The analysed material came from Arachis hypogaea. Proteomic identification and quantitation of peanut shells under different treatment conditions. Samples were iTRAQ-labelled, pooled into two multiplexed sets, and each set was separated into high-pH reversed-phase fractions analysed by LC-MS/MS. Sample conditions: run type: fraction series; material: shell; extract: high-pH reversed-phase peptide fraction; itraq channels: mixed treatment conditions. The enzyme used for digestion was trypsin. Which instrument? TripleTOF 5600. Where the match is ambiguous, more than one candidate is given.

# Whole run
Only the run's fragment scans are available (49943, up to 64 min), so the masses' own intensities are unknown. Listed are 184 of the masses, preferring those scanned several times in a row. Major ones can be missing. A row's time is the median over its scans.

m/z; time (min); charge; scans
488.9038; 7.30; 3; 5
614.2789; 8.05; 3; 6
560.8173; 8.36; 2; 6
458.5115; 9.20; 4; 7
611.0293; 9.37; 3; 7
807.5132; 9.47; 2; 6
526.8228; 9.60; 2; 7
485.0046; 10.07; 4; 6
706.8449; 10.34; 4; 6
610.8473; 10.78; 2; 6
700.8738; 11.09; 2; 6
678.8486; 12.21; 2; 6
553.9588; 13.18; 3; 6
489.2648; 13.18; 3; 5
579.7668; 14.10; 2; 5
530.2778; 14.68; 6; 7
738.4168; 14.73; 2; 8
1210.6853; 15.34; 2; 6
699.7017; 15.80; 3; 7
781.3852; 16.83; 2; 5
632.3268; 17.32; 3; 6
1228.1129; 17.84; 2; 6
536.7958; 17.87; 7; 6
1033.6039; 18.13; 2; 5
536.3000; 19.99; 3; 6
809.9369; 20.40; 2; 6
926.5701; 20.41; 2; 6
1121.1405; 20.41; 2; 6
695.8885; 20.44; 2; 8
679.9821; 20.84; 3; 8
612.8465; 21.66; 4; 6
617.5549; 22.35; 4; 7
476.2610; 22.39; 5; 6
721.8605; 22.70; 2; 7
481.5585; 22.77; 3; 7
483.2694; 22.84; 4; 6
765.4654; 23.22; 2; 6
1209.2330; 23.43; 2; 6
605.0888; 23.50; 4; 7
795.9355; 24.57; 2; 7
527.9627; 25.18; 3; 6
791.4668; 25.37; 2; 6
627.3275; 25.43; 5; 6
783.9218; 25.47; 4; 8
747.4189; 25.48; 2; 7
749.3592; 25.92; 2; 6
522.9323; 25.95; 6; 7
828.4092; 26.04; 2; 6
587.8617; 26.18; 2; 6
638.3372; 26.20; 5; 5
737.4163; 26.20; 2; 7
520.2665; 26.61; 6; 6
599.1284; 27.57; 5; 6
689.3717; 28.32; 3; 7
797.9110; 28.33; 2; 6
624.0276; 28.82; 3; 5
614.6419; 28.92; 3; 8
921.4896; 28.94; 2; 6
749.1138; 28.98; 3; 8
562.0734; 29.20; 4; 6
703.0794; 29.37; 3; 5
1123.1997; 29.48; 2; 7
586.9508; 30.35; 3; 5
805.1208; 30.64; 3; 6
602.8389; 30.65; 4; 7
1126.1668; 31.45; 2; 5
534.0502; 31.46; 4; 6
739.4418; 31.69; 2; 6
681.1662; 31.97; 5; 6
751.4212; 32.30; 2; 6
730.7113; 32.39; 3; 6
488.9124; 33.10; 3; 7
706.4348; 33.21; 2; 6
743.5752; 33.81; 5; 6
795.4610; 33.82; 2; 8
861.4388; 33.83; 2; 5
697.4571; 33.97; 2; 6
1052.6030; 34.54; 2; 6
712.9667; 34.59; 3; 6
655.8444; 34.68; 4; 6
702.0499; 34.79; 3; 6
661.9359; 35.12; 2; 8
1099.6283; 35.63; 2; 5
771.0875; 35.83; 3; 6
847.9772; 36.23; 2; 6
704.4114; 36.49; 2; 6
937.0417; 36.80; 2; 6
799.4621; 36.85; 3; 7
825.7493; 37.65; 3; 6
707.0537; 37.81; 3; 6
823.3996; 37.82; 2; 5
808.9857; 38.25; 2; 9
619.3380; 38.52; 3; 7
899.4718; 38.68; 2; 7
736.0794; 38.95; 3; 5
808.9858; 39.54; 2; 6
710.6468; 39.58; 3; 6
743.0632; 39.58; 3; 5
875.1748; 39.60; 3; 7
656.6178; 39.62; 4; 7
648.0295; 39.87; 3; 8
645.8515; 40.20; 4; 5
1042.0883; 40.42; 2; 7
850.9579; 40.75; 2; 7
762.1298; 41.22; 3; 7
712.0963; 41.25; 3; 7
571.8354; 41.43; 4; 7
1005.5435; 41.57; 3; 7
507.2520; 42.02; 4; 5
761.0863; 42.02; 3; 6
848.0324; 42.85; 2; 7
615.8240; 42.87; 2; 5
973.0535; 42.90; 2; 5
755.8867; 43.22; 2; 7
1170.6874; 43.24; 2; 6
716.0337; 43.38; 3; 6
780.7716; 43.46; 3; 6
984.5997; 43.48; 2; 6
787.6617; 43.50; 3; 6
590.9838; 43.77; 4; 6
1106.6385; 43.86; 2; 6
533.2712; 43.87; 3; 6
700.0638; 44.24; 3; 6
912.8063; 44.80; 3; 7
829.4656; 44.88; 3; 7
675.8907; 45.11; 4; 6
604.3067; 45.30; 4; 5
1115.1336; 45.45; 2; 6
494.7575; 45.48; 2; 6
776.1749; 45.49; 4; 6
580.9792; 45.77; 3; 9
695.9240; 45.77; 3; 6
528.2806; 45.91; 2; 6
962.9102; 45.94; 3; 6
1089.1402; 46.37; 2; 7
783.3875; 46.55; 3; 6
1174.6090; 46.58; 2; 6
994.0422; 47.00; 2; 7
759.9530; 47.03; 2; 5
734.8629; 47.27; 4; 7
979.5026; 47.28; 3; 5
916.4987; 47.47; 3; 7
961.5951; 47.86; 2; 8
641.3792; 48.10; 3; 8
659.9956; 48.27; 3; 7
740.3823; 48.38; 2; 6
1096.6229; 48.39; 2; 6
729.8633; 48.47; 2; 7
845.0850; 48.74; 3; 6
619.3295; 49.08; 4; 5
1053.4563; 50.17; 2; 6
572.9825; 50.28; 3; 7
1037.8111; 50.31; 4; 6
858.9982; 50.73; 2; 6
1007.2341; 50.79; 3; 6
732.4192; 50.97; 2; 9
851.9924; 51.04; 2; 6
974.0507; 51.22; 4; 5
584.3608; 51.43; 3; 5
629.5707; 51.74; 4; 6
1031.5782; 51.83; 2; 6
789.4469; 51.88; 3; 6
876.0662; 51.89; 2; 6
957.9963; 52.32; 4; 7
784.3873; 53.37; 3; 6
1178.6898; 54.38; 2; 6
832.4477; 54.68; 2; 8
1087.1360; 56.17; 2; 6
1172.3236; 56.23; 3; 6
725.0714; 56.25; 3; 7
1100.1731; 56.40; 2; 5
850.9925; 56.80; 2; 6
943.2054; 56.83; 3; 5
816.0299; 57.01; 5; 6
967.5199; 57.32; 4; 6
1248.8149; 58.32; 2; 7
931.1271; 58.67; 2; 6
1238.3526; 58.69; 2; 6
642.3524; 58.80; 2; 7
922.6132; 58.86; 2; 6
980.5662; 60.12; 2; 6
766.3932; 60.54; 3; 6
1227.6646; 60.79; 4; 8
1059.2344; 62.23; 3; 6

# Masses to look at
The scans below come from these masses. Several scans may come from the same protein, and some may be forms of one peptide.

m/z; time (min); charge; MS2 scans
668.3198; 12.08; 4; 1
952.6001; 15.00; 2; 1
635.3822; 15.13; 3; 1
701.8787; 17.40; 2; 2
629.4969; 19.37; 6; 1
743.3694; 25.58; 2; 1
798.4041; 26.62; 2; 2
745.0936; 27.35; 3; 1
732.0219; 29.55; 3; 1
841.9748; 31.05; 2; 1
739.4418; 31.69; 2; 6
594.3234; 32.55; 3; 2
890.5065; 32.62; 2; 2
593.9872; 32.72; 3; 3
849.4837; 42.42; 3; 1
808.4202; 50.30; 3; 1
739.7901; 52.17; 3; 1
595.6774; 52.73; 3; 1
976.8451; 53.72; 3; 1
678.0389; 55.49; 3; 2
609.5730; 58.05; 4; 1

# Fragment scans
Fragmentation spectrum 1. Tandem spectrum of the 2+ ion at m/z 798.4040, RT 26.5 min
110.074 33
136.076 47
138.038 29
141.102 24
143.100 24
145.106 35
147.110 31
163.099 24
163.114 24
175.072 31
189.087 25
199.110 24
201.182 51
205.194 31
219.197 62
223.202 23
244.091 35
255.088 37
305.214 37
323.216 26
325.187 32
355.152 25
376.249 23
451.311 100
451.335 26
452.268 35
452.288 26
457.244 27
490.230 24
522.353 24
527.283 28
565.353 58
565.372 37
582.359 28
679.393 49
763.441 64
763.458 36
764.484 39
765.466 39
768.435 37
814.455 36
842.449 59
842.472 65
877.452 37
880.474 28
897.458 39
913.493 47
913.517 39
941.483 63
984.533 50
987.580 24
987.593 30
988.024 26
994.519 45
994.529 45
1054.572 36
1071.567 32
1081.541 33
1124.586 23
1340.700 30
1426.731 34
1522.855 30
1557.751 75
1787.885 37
Peak labels:
- 452.288: b1 +[iTRAQ8plex]-F
- 565.372: b2 +L
- 842.472: b5 +GGY
- 913.517: b6 +A
- 984.533: b7 +A
- 1071.567: b8 +S
- 175.072: y2-H2O
- 1124.586: b9-H2O
- 136.076: Imm-Y
- 305.214: cleaved tag
First choice: [iTRAQ8plex]-FLGGYAASASSSSS (prob. 90%)

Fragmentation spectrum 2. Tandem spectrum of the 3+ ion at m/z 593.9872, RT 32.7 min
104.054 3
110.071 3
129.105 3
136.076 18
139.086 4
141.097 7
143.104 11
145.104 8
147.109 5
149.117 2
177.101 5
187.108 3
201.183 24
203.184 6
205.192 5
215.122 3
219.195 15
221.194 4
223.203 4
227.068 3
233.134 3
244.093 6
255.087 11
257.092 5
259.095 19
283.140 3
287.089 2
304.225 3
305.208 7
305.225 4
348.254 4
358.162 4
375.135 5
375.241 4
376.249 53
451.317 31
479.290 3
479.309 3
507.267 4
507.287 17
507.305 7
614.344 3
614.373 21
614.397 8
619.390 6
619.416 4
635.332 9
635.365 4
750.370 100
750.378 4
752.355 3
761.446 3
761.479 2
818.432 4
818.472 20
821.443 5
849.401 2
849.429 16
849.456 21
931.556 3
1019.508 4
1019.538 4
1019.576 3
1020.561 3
Peak labels:
- 451.317: y1 +K[iTRAQ8plex]
- 614.373: y2 +Y
- 761.446: y3 +F
- 818.472: y4 +G
- 931.556: y5 +I
- 376.249: b1 +[iTRAQ8plex]-A
- 507.287: b2 +M
- 750.378: b4 +QD
- 849.456: b5 +V
- 1019.538: b7 +IG
- 507.305: y6-NH3^2
- 348.254: a1
- 479.290: a2
- 821.443: a5
- 375.135: internal MQD
- 104.054: Imm-M
- 136.076: Imm-Y
First choice: [iTRAQ8plex]-AMQDVIGFYK[iTRAQ8plex] (prob. 99%)

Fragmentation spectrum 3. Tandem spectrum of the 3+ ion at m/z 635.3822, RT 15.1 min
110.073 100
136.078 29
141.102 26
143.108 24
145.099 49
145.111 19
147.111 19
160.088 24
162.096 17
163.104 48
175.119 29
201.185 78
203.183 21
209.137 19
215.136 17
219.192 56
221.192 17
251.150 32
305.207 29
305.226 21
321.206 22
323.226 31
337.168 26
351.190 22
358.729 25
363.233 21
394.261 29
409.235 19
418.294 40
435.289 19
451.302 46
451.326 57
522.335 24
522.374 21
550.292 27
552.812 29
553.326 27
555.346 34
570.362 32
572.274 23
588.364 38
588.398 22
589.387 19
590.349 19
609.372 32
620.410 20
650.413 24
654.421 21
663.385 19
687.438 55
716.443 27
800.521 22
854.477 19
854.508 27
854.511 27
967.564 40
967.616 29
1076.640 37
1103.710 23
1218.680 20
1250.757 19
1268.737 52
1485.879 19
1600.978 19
Peak labels:
- 451.326: y1 +K[iTRAQ8plex]
- 687.438: y3 +VH
- 800.521: y4 +L
- 1250.757: y8
- 418.294: b1 +[iTRAQ8plex]-I
- 555.346: b2 +H
- 654.421: b3 +V
- 363.233: b4^2 +A
- 854.508: b5 +E
- 609.372: b8^2 +LHL
- 570.362: y2-H2O
- 110.073: Imm-H
First choice: [iTRAQ8plex]-IHVAELHLVHK[iTRAQ8plex] (prob. 99%)

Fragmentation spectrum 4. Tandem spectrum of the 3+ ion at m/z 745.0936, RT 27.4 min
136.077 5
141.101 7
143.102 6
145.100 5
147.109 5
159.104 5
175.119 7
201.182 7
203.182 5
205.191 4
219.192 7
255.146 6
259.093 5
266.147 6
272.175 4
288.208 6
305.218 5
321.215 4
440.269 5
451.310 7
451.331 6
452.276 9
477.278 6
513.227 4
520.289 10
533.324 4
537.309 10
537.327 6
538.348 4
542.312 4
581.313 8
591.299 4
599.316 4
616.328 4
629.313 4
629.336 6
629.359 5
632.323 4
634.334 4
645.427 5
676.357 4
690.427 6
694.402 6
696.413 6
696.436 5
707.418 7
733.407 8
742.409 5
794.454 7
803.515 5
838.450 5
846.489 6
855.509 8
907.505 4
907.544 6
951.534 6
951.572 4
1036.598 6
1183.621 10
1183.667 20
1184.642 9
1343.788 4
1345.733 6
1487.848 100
Peak labels:
- 175.119: y1 +R
- 542.312: y5
- 629.336: y6 +S
- 742.409: y7 +I
- 855.509: y8 +L
- 1183.667: y11 +NTL
- 634.334: b4
- 733.407: b5 +V
- 846.489: b6 +I
- 951.572: y9-NH3
- 616.328: b4-H2O
First choice: [iTRAQ8plex]-GGNTVISNNTLLISPVGNR at M+3 (prob. 55%) or [iTRAQ8plex]-GGNTVISN[Deamidated]NTLLISPVGNR at M+2 (prob. 40%)

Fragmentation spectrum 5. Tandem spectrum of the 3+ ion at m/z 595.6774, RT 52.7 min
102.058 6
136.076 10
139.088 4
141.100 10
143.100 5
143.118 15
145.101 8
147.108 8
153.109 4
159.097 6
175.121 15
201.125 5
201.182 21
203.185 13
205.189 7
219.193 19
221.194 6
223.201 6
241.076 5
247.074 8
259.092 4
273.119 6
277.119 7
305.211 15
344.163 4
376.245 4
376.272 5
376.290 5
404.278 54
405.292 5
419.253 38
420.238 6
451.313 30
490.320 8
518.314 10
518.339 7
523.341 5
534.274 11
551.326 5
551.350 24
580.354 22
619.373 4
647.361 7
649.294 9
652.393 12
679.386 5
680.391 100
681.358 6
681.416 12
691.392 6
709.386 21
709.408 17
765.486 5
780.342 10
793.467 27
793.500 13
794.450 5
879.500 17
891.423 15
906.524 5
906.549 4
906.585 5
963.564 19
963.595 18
Peak labels:
- 451.313: y1 +K[iTRAQ8plex]
- 580.354: y2 +E
- 709.408: y3 +E
- 879.500: y5 +GI
- 691.392: y9^2
- 404.278: b1 +[iTRAQ8plex]-V
- 551.350: b2 +F
- 680.391: b3 +E
- 793.467: b4 +I
- 906.549: b5 +L
- 963.564: b6 +G
- 376.290: a1
- 523.341: a2
- 652.393: a3
- 259.092: internal EE
- 305.211: cleaved tag
First choice: [iTRAQ8plex]-VFEILGIEEK[iTRAQ8plex] (prob. 99%)

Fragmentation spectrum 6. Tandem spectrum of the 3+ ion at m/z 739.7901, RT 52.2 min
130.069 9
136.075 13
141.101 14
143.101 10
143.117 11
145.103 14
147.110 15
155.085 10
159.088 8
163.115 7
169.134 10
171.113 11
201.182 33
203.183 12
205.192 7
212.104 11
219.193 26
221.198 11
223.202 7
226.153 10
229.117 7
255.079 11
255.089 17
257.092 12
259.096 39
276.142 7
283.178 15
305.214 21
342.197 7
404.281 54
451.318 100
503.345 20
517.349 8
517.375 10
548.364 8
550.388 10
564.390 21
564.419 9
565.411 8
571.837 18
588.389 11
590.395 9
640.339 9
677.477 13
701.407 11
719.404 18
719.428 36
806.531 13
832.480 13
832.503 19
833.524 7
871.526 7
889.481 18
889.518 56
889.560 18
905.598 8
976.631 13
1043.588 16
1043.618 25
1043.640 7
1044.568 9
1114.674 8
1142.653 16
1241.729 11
Peak labels:
- 451.318: y1 +K[iTRAQ8plex]
- 677.477: y3 +LL
- 806.531: y4 +E
- 905.598: y5 +V
- 976.631: y6 +A
- 404.281: b1 +[iTRAQ8plex]-V
- 503.345: b2 +V
- 719.428: b4 +SE
- 832.503: b5 +I
- 889.518: b6 +G
- 1043.618: b8 +PG
- 1142.653: b9 +V
- 1241.729: b10 +V
- 701.407: b4-H2O
- 871.526: b6-H2O
- 1114.674: a9
- 212.104: internal GPG
- 305.214: cleaved tag
First choice: [iTRAQ8plex]-VVSEIGPGVVAVELLK[iTRAQ8plex] (prob. 99%)

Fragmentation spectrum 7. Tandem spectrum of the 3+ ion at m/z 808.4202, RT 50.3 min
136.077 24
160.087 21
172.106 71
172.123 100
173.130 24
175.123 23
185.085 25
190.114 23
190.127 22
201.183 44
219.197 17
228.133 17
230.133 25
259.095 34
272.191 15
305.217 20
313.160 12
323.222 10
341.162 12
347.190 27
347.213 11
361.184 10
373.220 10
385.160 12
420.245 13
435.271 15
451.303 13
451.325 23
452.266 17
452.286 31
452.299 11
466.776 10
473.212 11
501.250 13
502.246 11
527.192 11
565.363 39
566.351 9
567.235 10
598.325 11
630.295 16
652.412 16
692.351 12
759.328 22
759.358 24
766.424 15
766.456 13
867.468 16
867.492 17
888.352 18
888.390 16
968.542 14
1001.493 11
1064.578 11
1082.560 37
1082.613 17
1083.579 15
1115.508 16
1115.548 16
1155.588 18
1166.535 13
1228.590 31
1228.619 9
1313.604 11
Peak labels:
- 175.123: y1 +R
- 501.250: y3 +YY
- 630.295: y4 +E
- 759.328: y5 +E
- 888.390: y6 +E
- 1115.508: y8 +NI
- 1228.590: y9 +L
- 452.286: b1 +[iTRAQ8plex]-F
- 565.363: b2 +I
- 652.412: b3 +S
- 766.456: b4 +N
- 867.492: b5 +T
- 968.542: b6 +T
- 1064.578: b7-H2O
- 136.077: Imm-Y
- 305.217: cleaved tag
First choice: [iTRAQ8plex]-FISNTTNILNIEEEYYR (prob. 99%)

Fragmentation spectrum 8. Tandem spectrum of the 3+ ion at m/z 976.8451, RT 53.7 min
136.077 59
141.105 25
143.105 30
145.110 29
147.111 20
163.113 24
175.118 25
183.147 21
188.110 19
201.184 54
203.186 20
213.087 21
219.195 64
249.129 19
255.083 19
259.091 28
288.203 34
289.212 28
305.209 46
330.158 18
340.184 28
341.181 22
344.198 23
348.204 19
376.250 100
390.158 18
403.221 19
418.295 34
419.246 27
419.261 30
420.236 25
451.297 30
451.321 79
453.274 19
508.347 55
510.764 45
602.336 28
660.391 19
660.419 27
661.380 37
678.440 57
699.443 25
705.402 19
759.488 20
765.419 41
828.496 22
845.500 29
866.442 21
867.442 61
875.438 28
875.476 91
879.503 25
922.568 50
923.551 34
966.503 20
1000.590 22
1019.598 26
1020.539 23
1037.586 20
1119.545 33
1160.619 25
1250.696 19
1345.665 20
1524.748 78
Peak labels:
- 175.118: y1 +R
- 875.476: y8
- 1160.619: y11 +GID
- 1020.539: b6
- 510.764: b6^2
- 1524.748: b10
- 1119.545: b17^2
First choice: [iTRAQ8plex]-RLTDDDIEFDMIGIDPSLANAFR (prob. 90%)

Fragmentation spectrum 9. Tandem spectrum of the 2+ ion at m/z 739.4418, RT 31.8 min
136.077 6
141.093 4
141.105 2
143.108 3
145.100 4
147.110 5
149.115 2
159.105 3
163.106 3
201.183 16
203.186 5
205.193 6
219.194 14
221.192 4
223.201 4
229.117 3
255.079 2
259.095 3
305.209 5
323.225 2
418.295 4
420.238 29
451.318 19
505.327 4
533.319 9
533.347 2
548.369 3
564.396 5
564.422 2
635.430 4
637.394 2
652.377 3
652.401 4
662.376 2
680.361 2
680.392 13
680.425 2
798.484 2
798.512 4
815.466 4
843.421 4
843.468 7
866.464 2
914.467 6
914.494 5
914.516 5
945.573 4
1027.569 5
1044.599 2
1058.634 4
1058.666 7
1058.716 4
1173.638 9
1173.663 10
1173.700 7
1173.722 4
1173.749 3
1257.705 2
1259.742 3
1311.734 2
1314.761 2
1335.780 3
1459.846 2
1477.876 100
Peak labels:
- 451.318: y1 +K[iTRAQ8plex]
- 564.396: y2 +L
- 635.430: y3 +A
- 798.512: y4 +Y
- 945.573: y5 +F
- 1058.666: y6 +L
- 420.238: b1 +[iTRAQ8plex]-D
- 533.319: b2 +L
- 680.392: b3 +F
- 843.468: b4 +Y
- 914.494: b5 +A
- 1027.569: b6 +L
- 662.376: b3-H2O
- 505.327: a2
- 652.401: a3
- 815.466: a4
- 136.077: Imm-Y
First choice: [iTRAQ8plex]-DLFYALK[iTRAQ8plex] (prob. 99%)

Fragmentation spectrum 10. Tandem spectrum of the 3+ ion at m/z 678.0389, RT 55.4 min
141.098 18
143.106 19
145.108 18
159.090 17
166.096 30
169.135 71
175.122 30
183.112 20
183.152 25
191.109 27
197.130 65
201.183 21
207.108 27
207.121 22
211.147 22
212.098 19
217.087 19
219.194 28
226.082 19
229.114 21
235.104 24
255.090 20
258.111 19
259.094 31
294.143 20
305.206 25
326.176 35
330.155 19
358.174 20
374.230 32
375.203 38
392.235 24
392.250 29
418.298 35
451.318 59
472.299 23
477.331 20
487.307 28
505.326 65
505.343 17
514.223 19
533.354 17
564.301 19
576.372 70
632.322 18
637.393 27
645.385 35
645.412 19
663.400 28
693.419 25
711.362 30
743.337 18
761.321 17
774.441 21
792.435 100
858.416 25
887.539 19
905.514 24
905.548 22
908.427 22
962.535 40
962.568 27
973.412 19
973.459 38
Peak labels:
- 392.250: b1 +[iTRAQ8plex]-S
- 505.326: b2 +L
- 576.372: b3 +A
- 663.400: b4 +S
- 792.435: b5 +E
- 905.514: b6 +I
- 962.535: b7 +G
- 229.114: y2-NH3
- 487.307: b2-H2O
- 645.385: b4-H2O
- 774.441: b5-H2O
- 477.331: a2
First choice: [iTRAQ8plex]-SLASEIGPVVGFPVENL (prob. 90%)

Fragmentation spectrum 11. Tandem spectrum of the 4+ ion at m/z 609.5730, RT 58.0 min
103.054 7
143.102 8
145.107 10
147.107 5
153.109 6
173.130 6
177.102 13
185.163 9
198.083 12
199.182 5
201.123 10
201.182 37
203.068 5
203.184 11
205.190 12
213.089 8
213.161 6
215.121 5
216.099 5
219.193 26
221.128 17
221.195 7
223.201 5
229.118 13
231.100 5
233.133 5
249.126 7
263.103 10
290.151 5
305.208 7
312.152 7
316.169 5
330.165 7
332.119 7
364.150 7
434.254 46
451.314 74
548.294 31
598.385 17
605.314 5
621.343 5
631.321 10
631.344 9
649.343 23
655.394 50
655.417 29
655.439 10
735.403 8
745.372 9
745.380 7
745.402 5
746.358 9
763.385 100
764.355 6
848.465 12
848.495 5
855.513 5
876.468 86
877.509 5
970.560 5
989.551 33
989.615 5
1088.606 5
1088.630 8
Peak labels:
- 451.314: y1 +K[iTRAQ8plex]
- 598.385: y2 +F
- 855.513: y5 +SLG
- 970.560: y6 +D
- 434.254: b1 +[iTRAQ8plex]-E
- 548.294: b2 +N
- 649.343: b3 +T
- 763.385: b4 +N
- 876.468: b5 +I
- 989.551: b6 +I
- 1088.630: b7 +V
- 745.380: b4-H2O
- 746.358: b4-NH3
- 621.343: a3
- 185.163: internal IV-CO
- 201.123: internal SL
- 213.161: internal IV
- 216.099: internal NT
- 229.118: internal VE
- 263.103: internal FD
- 312.152: internal VET-H2O
- 330.165: internal VET
- 364.150: internal TFD
First choice: [iTRAQ8plex]-ENTNIIVETFDSLGFK[iTRAQ8plex] (prob. 99%)

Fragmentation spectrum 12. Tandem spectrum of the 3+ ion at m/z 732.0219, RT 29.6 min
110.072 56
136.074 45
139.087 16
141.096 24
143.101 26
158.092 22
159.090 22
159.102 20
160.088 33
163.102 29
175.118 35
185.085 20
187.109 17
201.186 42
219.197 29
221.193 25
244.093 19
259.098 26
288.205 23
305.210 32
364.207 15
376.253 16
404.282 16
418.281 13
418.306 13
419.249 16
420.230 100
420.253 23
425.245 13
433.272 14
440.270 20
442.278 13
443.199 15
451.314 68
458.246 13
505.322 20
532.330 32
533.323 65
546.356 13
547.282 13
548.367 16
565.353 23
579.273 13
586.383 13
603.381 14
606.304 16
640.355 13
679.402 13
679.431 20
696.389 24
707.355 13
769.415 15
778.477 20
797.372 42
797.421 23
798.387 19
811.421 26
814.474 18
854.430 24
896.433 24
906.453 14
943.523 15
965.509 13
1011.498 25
Peak labels:
- 175.118: y1 +R
- 1011.498: y8
- 533.323: b2 +[iTRAQ8plex]-DI
- 696.389: b3 +Y
- 811.421: b4 +D
- 158.092: y1-NH3
- 505.322: a2
- 136.074: Imm-Y
- 159.090: Imm-W
First choice: [iTRAQ8plex]-DIYDENEDVSYSWVR (prob. 90%)

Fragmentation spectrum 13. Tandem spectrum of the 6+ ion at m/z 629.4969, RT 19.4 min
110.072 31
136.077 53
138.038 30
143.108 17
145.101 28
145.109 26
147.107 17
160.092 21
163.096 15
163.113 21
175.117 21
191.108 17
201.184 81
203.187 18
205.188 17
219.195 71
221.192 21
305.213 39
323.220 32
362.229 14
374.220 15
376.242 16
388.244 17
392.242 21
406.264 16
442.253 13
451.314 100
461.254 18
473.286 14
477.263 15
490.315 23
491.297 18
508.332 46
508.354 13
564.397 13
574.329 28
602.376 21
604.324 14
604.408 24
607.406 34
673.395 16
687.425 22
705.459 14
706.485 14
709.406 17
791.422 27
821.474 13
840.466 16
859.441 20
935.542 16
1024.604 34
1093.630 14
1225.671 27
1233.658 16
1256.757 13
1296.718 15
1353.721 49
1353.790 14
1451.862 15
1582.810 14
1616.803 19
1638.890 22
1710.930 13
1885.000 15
Peak labels: none
First choice: no reliable match

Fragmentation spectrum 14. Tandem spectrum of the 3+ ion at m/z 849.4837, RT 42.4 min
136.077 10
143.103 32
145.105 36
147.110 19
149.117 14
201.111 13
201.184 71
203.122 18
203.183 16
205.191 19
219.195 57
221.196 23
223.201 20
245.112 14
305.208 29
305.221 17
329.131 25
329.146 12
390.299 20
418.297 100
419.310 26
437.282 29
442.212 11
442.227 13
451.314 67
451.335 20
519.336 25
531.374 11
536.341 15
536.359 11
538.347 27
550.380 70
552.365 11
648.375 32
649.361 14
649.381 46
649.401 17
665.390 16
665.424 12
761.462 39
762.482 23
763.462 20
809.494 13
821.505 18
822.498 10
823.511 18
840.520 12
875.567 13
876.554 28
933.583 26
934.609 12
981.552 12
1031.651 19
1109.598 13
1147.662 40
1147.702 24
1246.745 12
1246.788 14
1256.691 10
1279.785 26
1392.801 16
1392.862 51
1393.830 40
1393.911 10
Peak labels:
- 451.314: y1 +K[iTRAQ8plex]
- 552.365: y2 +T
- 418.297: b1 +[iTRAQ8plex]-L
- 531.374: b2 +I
- 1147.702: b7
- 981.552: y7-H2O
- 390.299: a1
First choice: [iTRAQ8plex]-LIFQVIENNDGATSTSTK[iTRAQ8plex] (prob. 90%)

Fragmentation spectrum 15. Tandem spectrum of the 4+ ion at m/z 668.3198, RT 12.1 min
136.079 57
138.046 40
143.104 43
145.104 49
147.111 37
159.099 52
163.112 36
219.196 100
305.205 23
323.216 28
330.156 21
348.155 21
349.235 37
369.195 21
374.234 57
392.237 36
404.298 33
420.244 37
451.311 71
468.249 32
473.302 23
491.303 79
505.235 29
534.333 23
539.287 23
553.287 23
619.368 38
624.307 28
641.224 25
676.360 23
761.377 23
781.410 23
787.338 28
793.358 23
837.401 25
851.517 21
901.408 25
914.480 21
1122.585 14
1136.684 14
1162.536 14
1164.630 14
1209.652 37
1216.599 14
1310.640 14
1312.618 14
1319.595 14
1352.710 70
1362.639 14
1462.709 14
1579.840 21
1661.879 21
Peak labels: none
First choice: unknown

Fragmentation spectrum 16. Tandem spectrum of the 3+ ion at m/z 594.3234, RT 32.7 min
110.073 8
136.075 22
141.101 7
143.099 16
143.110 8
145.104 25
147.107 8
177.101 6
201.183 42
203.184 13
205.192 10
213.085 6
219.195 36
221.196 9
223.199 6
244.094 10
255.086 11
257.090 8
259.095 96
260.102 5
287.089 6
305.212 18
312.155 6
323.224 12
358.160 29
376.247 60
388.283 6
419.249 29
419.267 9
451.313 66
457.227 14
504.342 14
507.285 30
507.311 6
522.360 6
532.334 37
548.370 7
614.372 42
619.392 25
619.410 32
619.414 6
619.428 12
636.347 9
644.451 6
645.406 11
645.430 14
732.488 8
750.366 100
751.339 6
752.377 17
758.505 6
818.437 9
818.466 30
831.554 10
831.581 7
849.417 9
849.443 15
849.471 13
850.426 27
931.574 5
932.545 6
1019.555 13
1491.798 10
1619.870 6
Peak labels:
- 451.313: y1 +K[iTRAQ8plex]
- 614.372: y2 +Y
- 818.466: y4 +GF
- 931.574: y5 +I
- 376.247: b1 +[iTRAQ8plex]-A
- 507.285: b2 +M
- 750.366: b4 +QD
- 849.443: b5 +V
- 1019.555: b7 +IG
- 507.311: y6-NH3^2
- 136.075: Imm-Y
- 305.212: cleaved tag
First choice: [iTRAQ8plex]-AMQDVIGFYK[iTRAQ8plex] at M+1 (prob. 90%)

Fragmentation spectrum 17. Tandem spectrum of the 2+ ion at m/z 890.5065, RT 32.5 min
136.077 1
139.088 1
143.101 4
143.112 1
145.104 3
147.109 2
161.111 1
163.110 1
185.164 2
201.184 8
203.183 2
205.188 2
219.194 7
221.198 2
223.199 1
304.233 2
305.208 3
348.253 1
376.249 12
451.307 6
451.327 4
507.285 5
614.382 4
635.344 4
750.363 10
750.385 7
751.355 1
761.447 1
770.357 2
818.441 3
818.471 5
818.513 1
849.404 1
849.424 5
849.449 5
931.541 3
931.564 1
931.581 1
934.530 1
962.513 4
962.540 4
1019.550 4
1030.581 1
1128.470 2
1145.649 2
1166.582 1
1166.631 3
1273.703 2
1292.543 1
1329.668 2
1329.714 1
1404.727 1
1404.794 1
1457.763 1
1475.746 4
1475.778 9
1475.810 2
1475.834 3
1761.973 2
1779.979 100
The same neutral mass as scan 2, at another charge and at about the same time. Shared peaks include scan 2's b4, b5, b7, y1, y2, y3, y4 and y5.
Peak labels:
- 451.327: y1 +K[iTRAQ8plex]
- 614.382: y2 +Y
- 761.447: y3 +F
- 818.471: y4 +G
- 931.564: y5 +I
- 1145.649: y7 +DV
- 1273.703: y8 +Q
- 1404.727: y9 +M
- 376.249: b1 +[iTRAQ8plex]-A
- 507.285: b2 +M
- 635.344: b3 +Q
- 750.385: b4 +D
- 849.449: b5 +V
- 962.540: b6 +I
- 1019.550: b7 +G
- 1166.631: b8 +F
- 1329.668: b9 +Y
- 348.253: a1
- 934.530: a6
- 1779.979: precursor
- 136.077: Imm-Y
First choice: [iTRAQ8plex]-AMQDVIGFYK[iTRAQ8plex] (prob. 99%)

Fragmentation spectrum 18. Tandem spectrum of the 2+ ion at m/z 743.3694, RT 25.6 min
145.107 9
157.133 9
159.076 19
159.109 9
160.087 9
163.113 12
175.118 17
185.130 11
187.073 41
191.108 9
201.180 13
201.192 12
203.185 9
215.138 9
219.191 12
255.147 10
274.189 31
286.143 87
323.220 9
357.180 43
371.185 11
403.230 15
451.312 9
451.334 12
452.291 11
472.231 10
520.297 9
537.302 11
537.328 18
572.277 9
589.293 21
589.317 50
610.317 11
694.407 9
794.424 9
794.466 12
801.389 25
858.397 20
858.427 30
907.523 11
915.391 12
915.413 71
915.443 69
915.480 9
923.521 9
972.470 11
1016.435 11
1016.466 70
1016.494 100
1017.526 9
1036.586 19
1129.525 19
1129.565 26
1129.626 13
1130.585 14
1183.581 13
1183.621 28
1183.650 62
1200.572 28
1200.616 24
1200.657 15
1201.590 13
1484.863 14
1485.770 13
Peak labels:
- 175.118: y1 +R
- 274.189: y2 +V
- 403.230: y3 +E
- 589.317: y4 +W
- 801.389: y6 +PD
- 858.397: y7 +G
- 915.443: y8 +G
- 1016.494: y9 +T
- 1129.565: y10 +L
- 1200.616: y11 +A
- 187.073: b2 +DA
- 286.143: b3 +V
- 357.180: b4 +A
- 572.277: y4-NH3
- 1183.581: y11-NH3
- 610.317: b7-H2O
- 159.076: a2
- 157.133: internal AL-CO
- 185.130: internal AL
First choice: DAVALTGGPDWEVR (prob. 99%)

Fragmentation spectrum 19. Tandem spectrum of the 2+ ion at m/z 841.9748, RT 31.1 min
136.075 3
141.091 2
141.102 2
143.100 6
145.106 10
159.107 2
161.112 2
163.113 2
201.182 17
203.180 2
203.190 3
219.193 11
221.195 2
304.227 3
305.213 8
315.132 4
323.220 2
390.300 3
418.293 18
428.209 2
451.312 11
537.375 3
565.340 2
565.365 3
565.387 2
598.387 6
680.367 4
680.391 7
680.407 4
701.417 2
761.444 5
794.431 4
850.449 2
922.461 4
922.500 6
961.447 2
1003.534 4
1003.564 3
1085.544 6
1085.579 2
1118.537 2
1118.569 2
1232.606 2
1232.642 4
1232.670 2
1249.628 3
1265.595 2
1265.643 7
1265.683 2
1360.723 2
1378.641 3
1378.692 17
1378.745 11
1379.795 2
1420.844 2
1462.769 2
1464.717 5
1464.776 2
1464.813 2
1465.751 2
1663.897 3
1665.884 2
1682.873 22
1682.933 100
Peak labels:
- 451.312: y1 +K[iTRAQ8plex]
- 598.387: y2 +F
- 761.444: y3 +Y
- 1003.564: y5 +NQ
- 1118.569: y6 +D
- 1265.643: y7 +F
- 418.293: b1 +[iTRAQ8plex]-L
- 565.365: b2 +F
- 680.391: b3 +D
- 794.431: b4 +N
- 922.500: b5 +Q
- 1085.544: b6 +Y
- 1232.642: b7 +F
- 390.300: a1
- 537.375: a2
- 1682.933: precursor
- 136.075: Imm-Y
- 305.213: cleaved tag
First choice: [iTRAQ8plex]-LFDNQYFK[iTRAQ8plex] (prob. 99%)

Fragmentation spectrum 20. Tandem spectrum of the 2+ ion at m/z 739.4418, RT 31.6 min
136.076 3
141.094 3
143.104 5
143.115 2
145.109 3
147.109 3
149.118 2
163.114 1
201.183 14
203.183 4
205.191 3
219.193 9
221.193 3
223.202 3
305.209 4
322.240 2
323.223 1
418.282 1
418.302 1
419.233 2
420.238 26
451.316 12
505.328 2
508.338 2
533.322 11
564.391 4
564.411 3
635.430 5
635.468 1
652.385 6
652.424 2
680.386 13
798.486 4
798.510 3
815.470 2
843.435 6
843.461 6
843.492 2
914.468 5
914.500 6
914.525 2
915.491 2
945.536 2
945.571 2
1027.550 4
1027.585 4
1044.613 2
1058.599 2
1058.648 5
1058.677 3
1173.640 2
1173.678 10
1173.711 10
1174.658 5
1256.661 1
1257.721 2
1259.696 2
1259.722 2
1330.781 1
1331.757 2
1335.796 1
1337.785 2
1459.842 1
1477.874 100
Same precursor as scan 9 and at about the same time. Shared peaks include scan 9's b4, b5, b6, y1, y3, y4, y5 and y6.
Peak labels:
- 451.316: y1 +K[iTRAQ8plex]
- 564.411: y2 +L
- 635.430: y3 +A
- 798.510: y4 +Y
- 945.571: y5 +F
- 1058.648: y6 +L
- 420.238: b1 +[iTRAQ8plex]-D
- 533.322: b2 +L
- 680.386: b3 +F
- 843.461: b4 +Y
- 914.500: b5 +A
- 1027.585: b6 +L
- 505.328: a2
- 652.385: a3
- 136.076: Imm-Y
First choice: [iTRAQ8plex]-DLFYALK[iTRAQ8plex] (prob. 98%)

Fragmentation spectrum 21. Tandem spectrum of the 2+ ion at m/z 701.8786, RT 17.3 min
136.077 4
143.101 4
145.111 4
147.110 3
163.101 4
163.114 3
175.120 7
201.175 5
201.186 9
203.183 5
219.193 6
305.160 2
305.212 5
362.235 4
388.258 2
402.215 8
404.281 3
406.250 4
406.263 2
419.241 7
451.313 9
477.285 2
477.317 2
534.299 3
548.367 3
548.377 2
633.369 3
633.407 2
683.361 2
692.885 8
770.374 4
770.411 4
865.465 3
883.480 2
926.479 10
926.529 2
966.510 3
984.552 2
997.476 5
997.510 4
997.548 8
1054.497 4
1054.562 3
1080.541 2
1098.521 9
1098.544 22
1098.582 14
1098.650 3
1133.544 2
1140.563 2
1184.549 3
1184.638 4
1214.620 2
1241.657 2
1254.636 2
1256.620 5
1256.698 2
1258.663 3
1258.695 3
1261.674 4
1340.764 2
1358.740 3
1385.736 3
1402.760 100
Peak labels:
- 175.120: y1 +R
- 419.241: y3 +PF
- 683.361: y5 +YT
- 770.374: y6 +S
- 926.479: y8 +GV
- 997.510: y9 +A
- 406.263: b1 +[iTRAQ8plex]-T
- 883.480: b6
- 305.160: y2-NH3
- 402.215: y3-NH3
- 865.465: b6-H2O
- 966.510: b7-H2O
- 692.885: precursor-H2O^2
- 1402.760: precursor
- 136.077: Imm-Y
- 305.212: cleaved tag
First choice: [iTRAQ8plex]-TAGVSYTPFR (prob. 99%)

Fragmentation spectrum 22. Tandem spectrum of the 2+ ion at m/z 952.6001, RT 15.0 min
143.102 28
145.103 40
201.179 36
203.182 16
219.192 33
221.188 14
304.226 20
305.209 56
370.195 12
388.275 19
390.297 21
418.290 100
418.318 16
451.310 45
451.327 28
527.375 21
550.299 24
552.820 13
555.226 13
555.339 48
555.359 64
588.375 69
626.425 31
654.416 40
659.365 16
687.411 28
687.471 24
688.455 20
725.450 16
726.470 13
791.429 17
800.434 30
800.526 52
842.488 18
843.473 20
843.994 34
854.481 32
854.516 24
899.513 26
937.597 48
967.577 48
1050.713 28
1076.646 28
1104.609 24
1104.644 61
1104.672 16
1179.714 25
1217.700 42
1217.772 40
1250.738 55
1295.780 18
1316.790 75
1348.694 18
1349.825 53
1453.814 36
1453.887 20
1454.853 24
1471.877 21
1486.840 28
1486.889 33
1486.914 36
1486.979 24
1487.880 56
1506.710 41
Same neutral mass as scan 3, at another charge and at about the same time. Shared peaks include scan 3's b1, b2, b3, b5, y4 and y8.
Peak labels:
- 451.310: y1 +K[iTRAQ8plex]
- 588.375: y2 +H
- 800.526: y4 +LV
- 937.597: y5 +H
- 1179.714: y7 +EL
- 1250.738: y8 +A
- 1349.825: y9 +V
- 1486.889: y10 +H
- 418.290: b1 +[iTRAQ8plex]-I
- 555.359: b2 +H
- 654.416: b3 +V
- 725.450: b4 +A
- 854.516: b5 +E
- 967.577: b6 +L
- 1104.644: b7 +H
- 552.820: b7^2
- 1316.790: b9 +LV
- 390.297: a1
- 626.425: a3
- 1076.646: a7
- 305.209: cleaved tag
- 1487.880: y10 M+1
First choice: [iTRAQ8plex]-IHVAELHLVHK[iTRAQ8plex] (prob. 99%)

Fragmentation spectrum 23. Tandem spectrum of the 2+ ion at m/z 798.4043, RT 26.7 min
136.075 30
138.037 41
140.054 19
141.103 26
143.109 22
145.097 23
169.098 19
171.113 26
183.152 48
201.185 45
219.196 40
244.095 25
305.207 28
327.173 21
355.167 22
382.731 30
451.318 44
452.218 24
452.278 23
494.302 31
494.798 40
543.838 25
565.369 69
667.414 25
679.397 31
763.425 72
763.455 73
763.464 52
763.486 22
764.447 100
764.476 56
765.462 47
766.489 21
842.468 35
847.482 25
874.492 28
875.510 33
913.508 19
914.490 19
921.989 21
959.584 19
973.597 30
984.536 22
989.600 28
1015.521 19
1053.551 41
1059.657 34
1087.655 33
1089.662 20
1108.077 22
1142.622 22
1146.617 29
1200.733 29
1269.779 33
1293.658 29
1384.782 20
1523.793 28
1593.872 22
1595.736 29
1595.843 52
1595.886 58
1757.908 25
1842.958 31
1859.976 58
The same precursor as scan 1 and at about the same time. Recurring here: scan 1's b1, b2, b5, b6 and b7.
Peak labels:
- 452.278: b1 +[iTRAQ8plex]-F
- 565.369: b2 +L
- 679.397: b4 +GG
- 842.468: b5 +Y
- 913.508: b6 +A
- 984.536: b7 +A
- 1142.622: b9 +SA
- 1053.551: b8-H2O
- 136.075: Imm-Y
First choice: [iTRAQ8plex]-FLGGYAASASSSSS (prob. 90%)

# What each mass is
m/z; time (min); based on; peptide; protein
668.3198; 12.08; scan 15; unlabelled; -
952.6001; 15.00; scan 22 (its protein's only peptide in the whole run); [iTRAQ8plex]-IHVAELHLVHK[iTRAQ8plex]; Alpha-carbonic anhydrase domain-containing protein (A0A445E7P8) (rests on one peptide)
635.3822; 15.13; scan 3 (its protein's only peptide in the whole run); [iTRAQ8plex]-IHVAELHLVHK[iTRAQ8plex]; Alpha-carbonic anhydrase domain-containing protein (A0A445E7P8) (rests on one peptide)
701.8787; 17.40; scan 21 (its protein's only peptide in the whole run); [iTRAQ8plex]-TAGVSYTPFR; Peptidase A1 domain-containing protein (A0A444YPT7) (rests on one peptide)
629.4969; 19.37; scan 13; unlabelled; -
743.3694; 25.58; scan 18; DAVALTGGPDWEVR; Peroxidase (A0A445B449)
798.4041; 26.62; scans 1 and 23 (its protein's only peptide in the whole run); [iTRAQ8plex]-FLGGYAASASSSSS; Riboflavin synthase (A0A444YN55) (rests on one peptide)
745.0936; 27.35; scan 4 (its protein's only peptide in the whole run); [iTRAQ8plex]-GGNTVISNNTLLISPVGNR at M+3 (uncertain); Small-subunit processome Utp12 domain-containing protein (A0A444Y3F3) (rests on one peptide)
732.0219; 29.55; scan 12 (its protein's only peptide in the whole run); [iTRAQ8plex]-DIYDENEDVSYSWVR; Uncharacterized protein (A0A444Y8V3) (rests on one peptide)
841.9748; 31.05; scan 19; [iTRAQ8plex]-LFDNQYFK[iTRAQ8plex]; Peroxidase (A0A445B449)
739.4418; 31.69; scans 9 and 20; [iTRAQ8plex]-DLFYALK[iTRAQ8plex]; Dolichyl-diphosphooligosaccharide--protein glycosyltransferase subunit 2 (A0A445EFV7)
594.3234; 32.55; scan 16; [iTRAQ8plex]-AMQDVIGFYK[iTRAQ8plex] at M+1; Aminotransferase class I/classII large domain-containing protein (A0A445E7W0)
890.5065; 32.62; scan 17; [iTRAQ8plex]-AMQDVIGFYK[iTRAQ8plex]; Aminotransferase class I/classII large domain-containing protein (A0A445E7W0)
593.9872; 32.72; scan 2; [iTRAQ8plex]-AMQDVIGFYK[iTRAQ8plex]; Aminotransferase class I/classII large domain-containing protein (A0A445E7W0)
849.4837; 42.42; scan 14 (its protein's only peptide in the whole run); [iTRAQ8plex]-LIFQVIENNDGATSTSTK[iTRAQ8plex]; Bet v I/Major latex protein domain-containing protein (A0A444XZY2) (rests on one peptide)
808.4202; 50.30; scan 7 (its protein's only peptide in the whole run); [iTRAQ8plex]-FISNTTNILNIEEEYYR; Lethal giant larvae (Lgl)-like C-terminal domain-containing protein (A0A444WWA9) (rests on one peptide)
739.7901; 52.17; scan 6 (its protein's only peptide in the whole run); [iTRAQ8plex]-VVSEIGPGVVAVELLK[iTRAQ8plex]; RRM domain-containing protein (A0A444YPK0) (rests on one peptide)
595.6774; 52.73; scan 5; [iTRAQ8plex]-VFEILGIEEK[iTRAQ8plex]; Dolichyl-diphosphooligosaccharide--protein glycosyltransferase subunit 2 (A0A445EFV7)
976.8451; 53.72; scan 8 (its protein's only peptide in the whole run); [iTRAQ8plex]-RLTDDDIEFDMIGIDPSLANAFR; DNA-directed RNA polymerases I and III subunit RPAC1 (A0A445BLD3) (rests on one peptide)
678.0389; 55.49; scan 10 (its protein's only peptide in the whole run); [iTRAQ8plex]-SLASEIGPVVGFPVENL; NADP-dependent oxidoreductase domain-containing protein (A0A444ZBJ3) (rests on one peptide)
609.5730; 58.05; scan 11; [iTRAQ8plex]-ENTNIIVETFDSLGFK[iTRAQ8plex]; Aminotransferase class I/classII large domain-containing protein (A0A445E7W0)

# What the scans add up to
- Scans 2, 11, 16 and 17: 2 peptides of Aminotransferase class I/classII large domain-containing protein (Ahy_A02g005786, A0A445E7W0). These scans cover residues 554-579 of its 656 residues.
- Scans 5, 9 and 20: 2 peptides of Dolichyl-diphosphooligosaccharide--protein glycosyltransferase subunit 2 (Ahy_A02g009127, A0A445EFV7). These scans cover residues 65-74 and 98-104 of its 736 residues.
- Scans 18 and 19: 2 peptides of Peroxidase (Ahy_A10g047994, A0A445B449). These scans cover residues 132-145 and 251-258 of its 344 residues.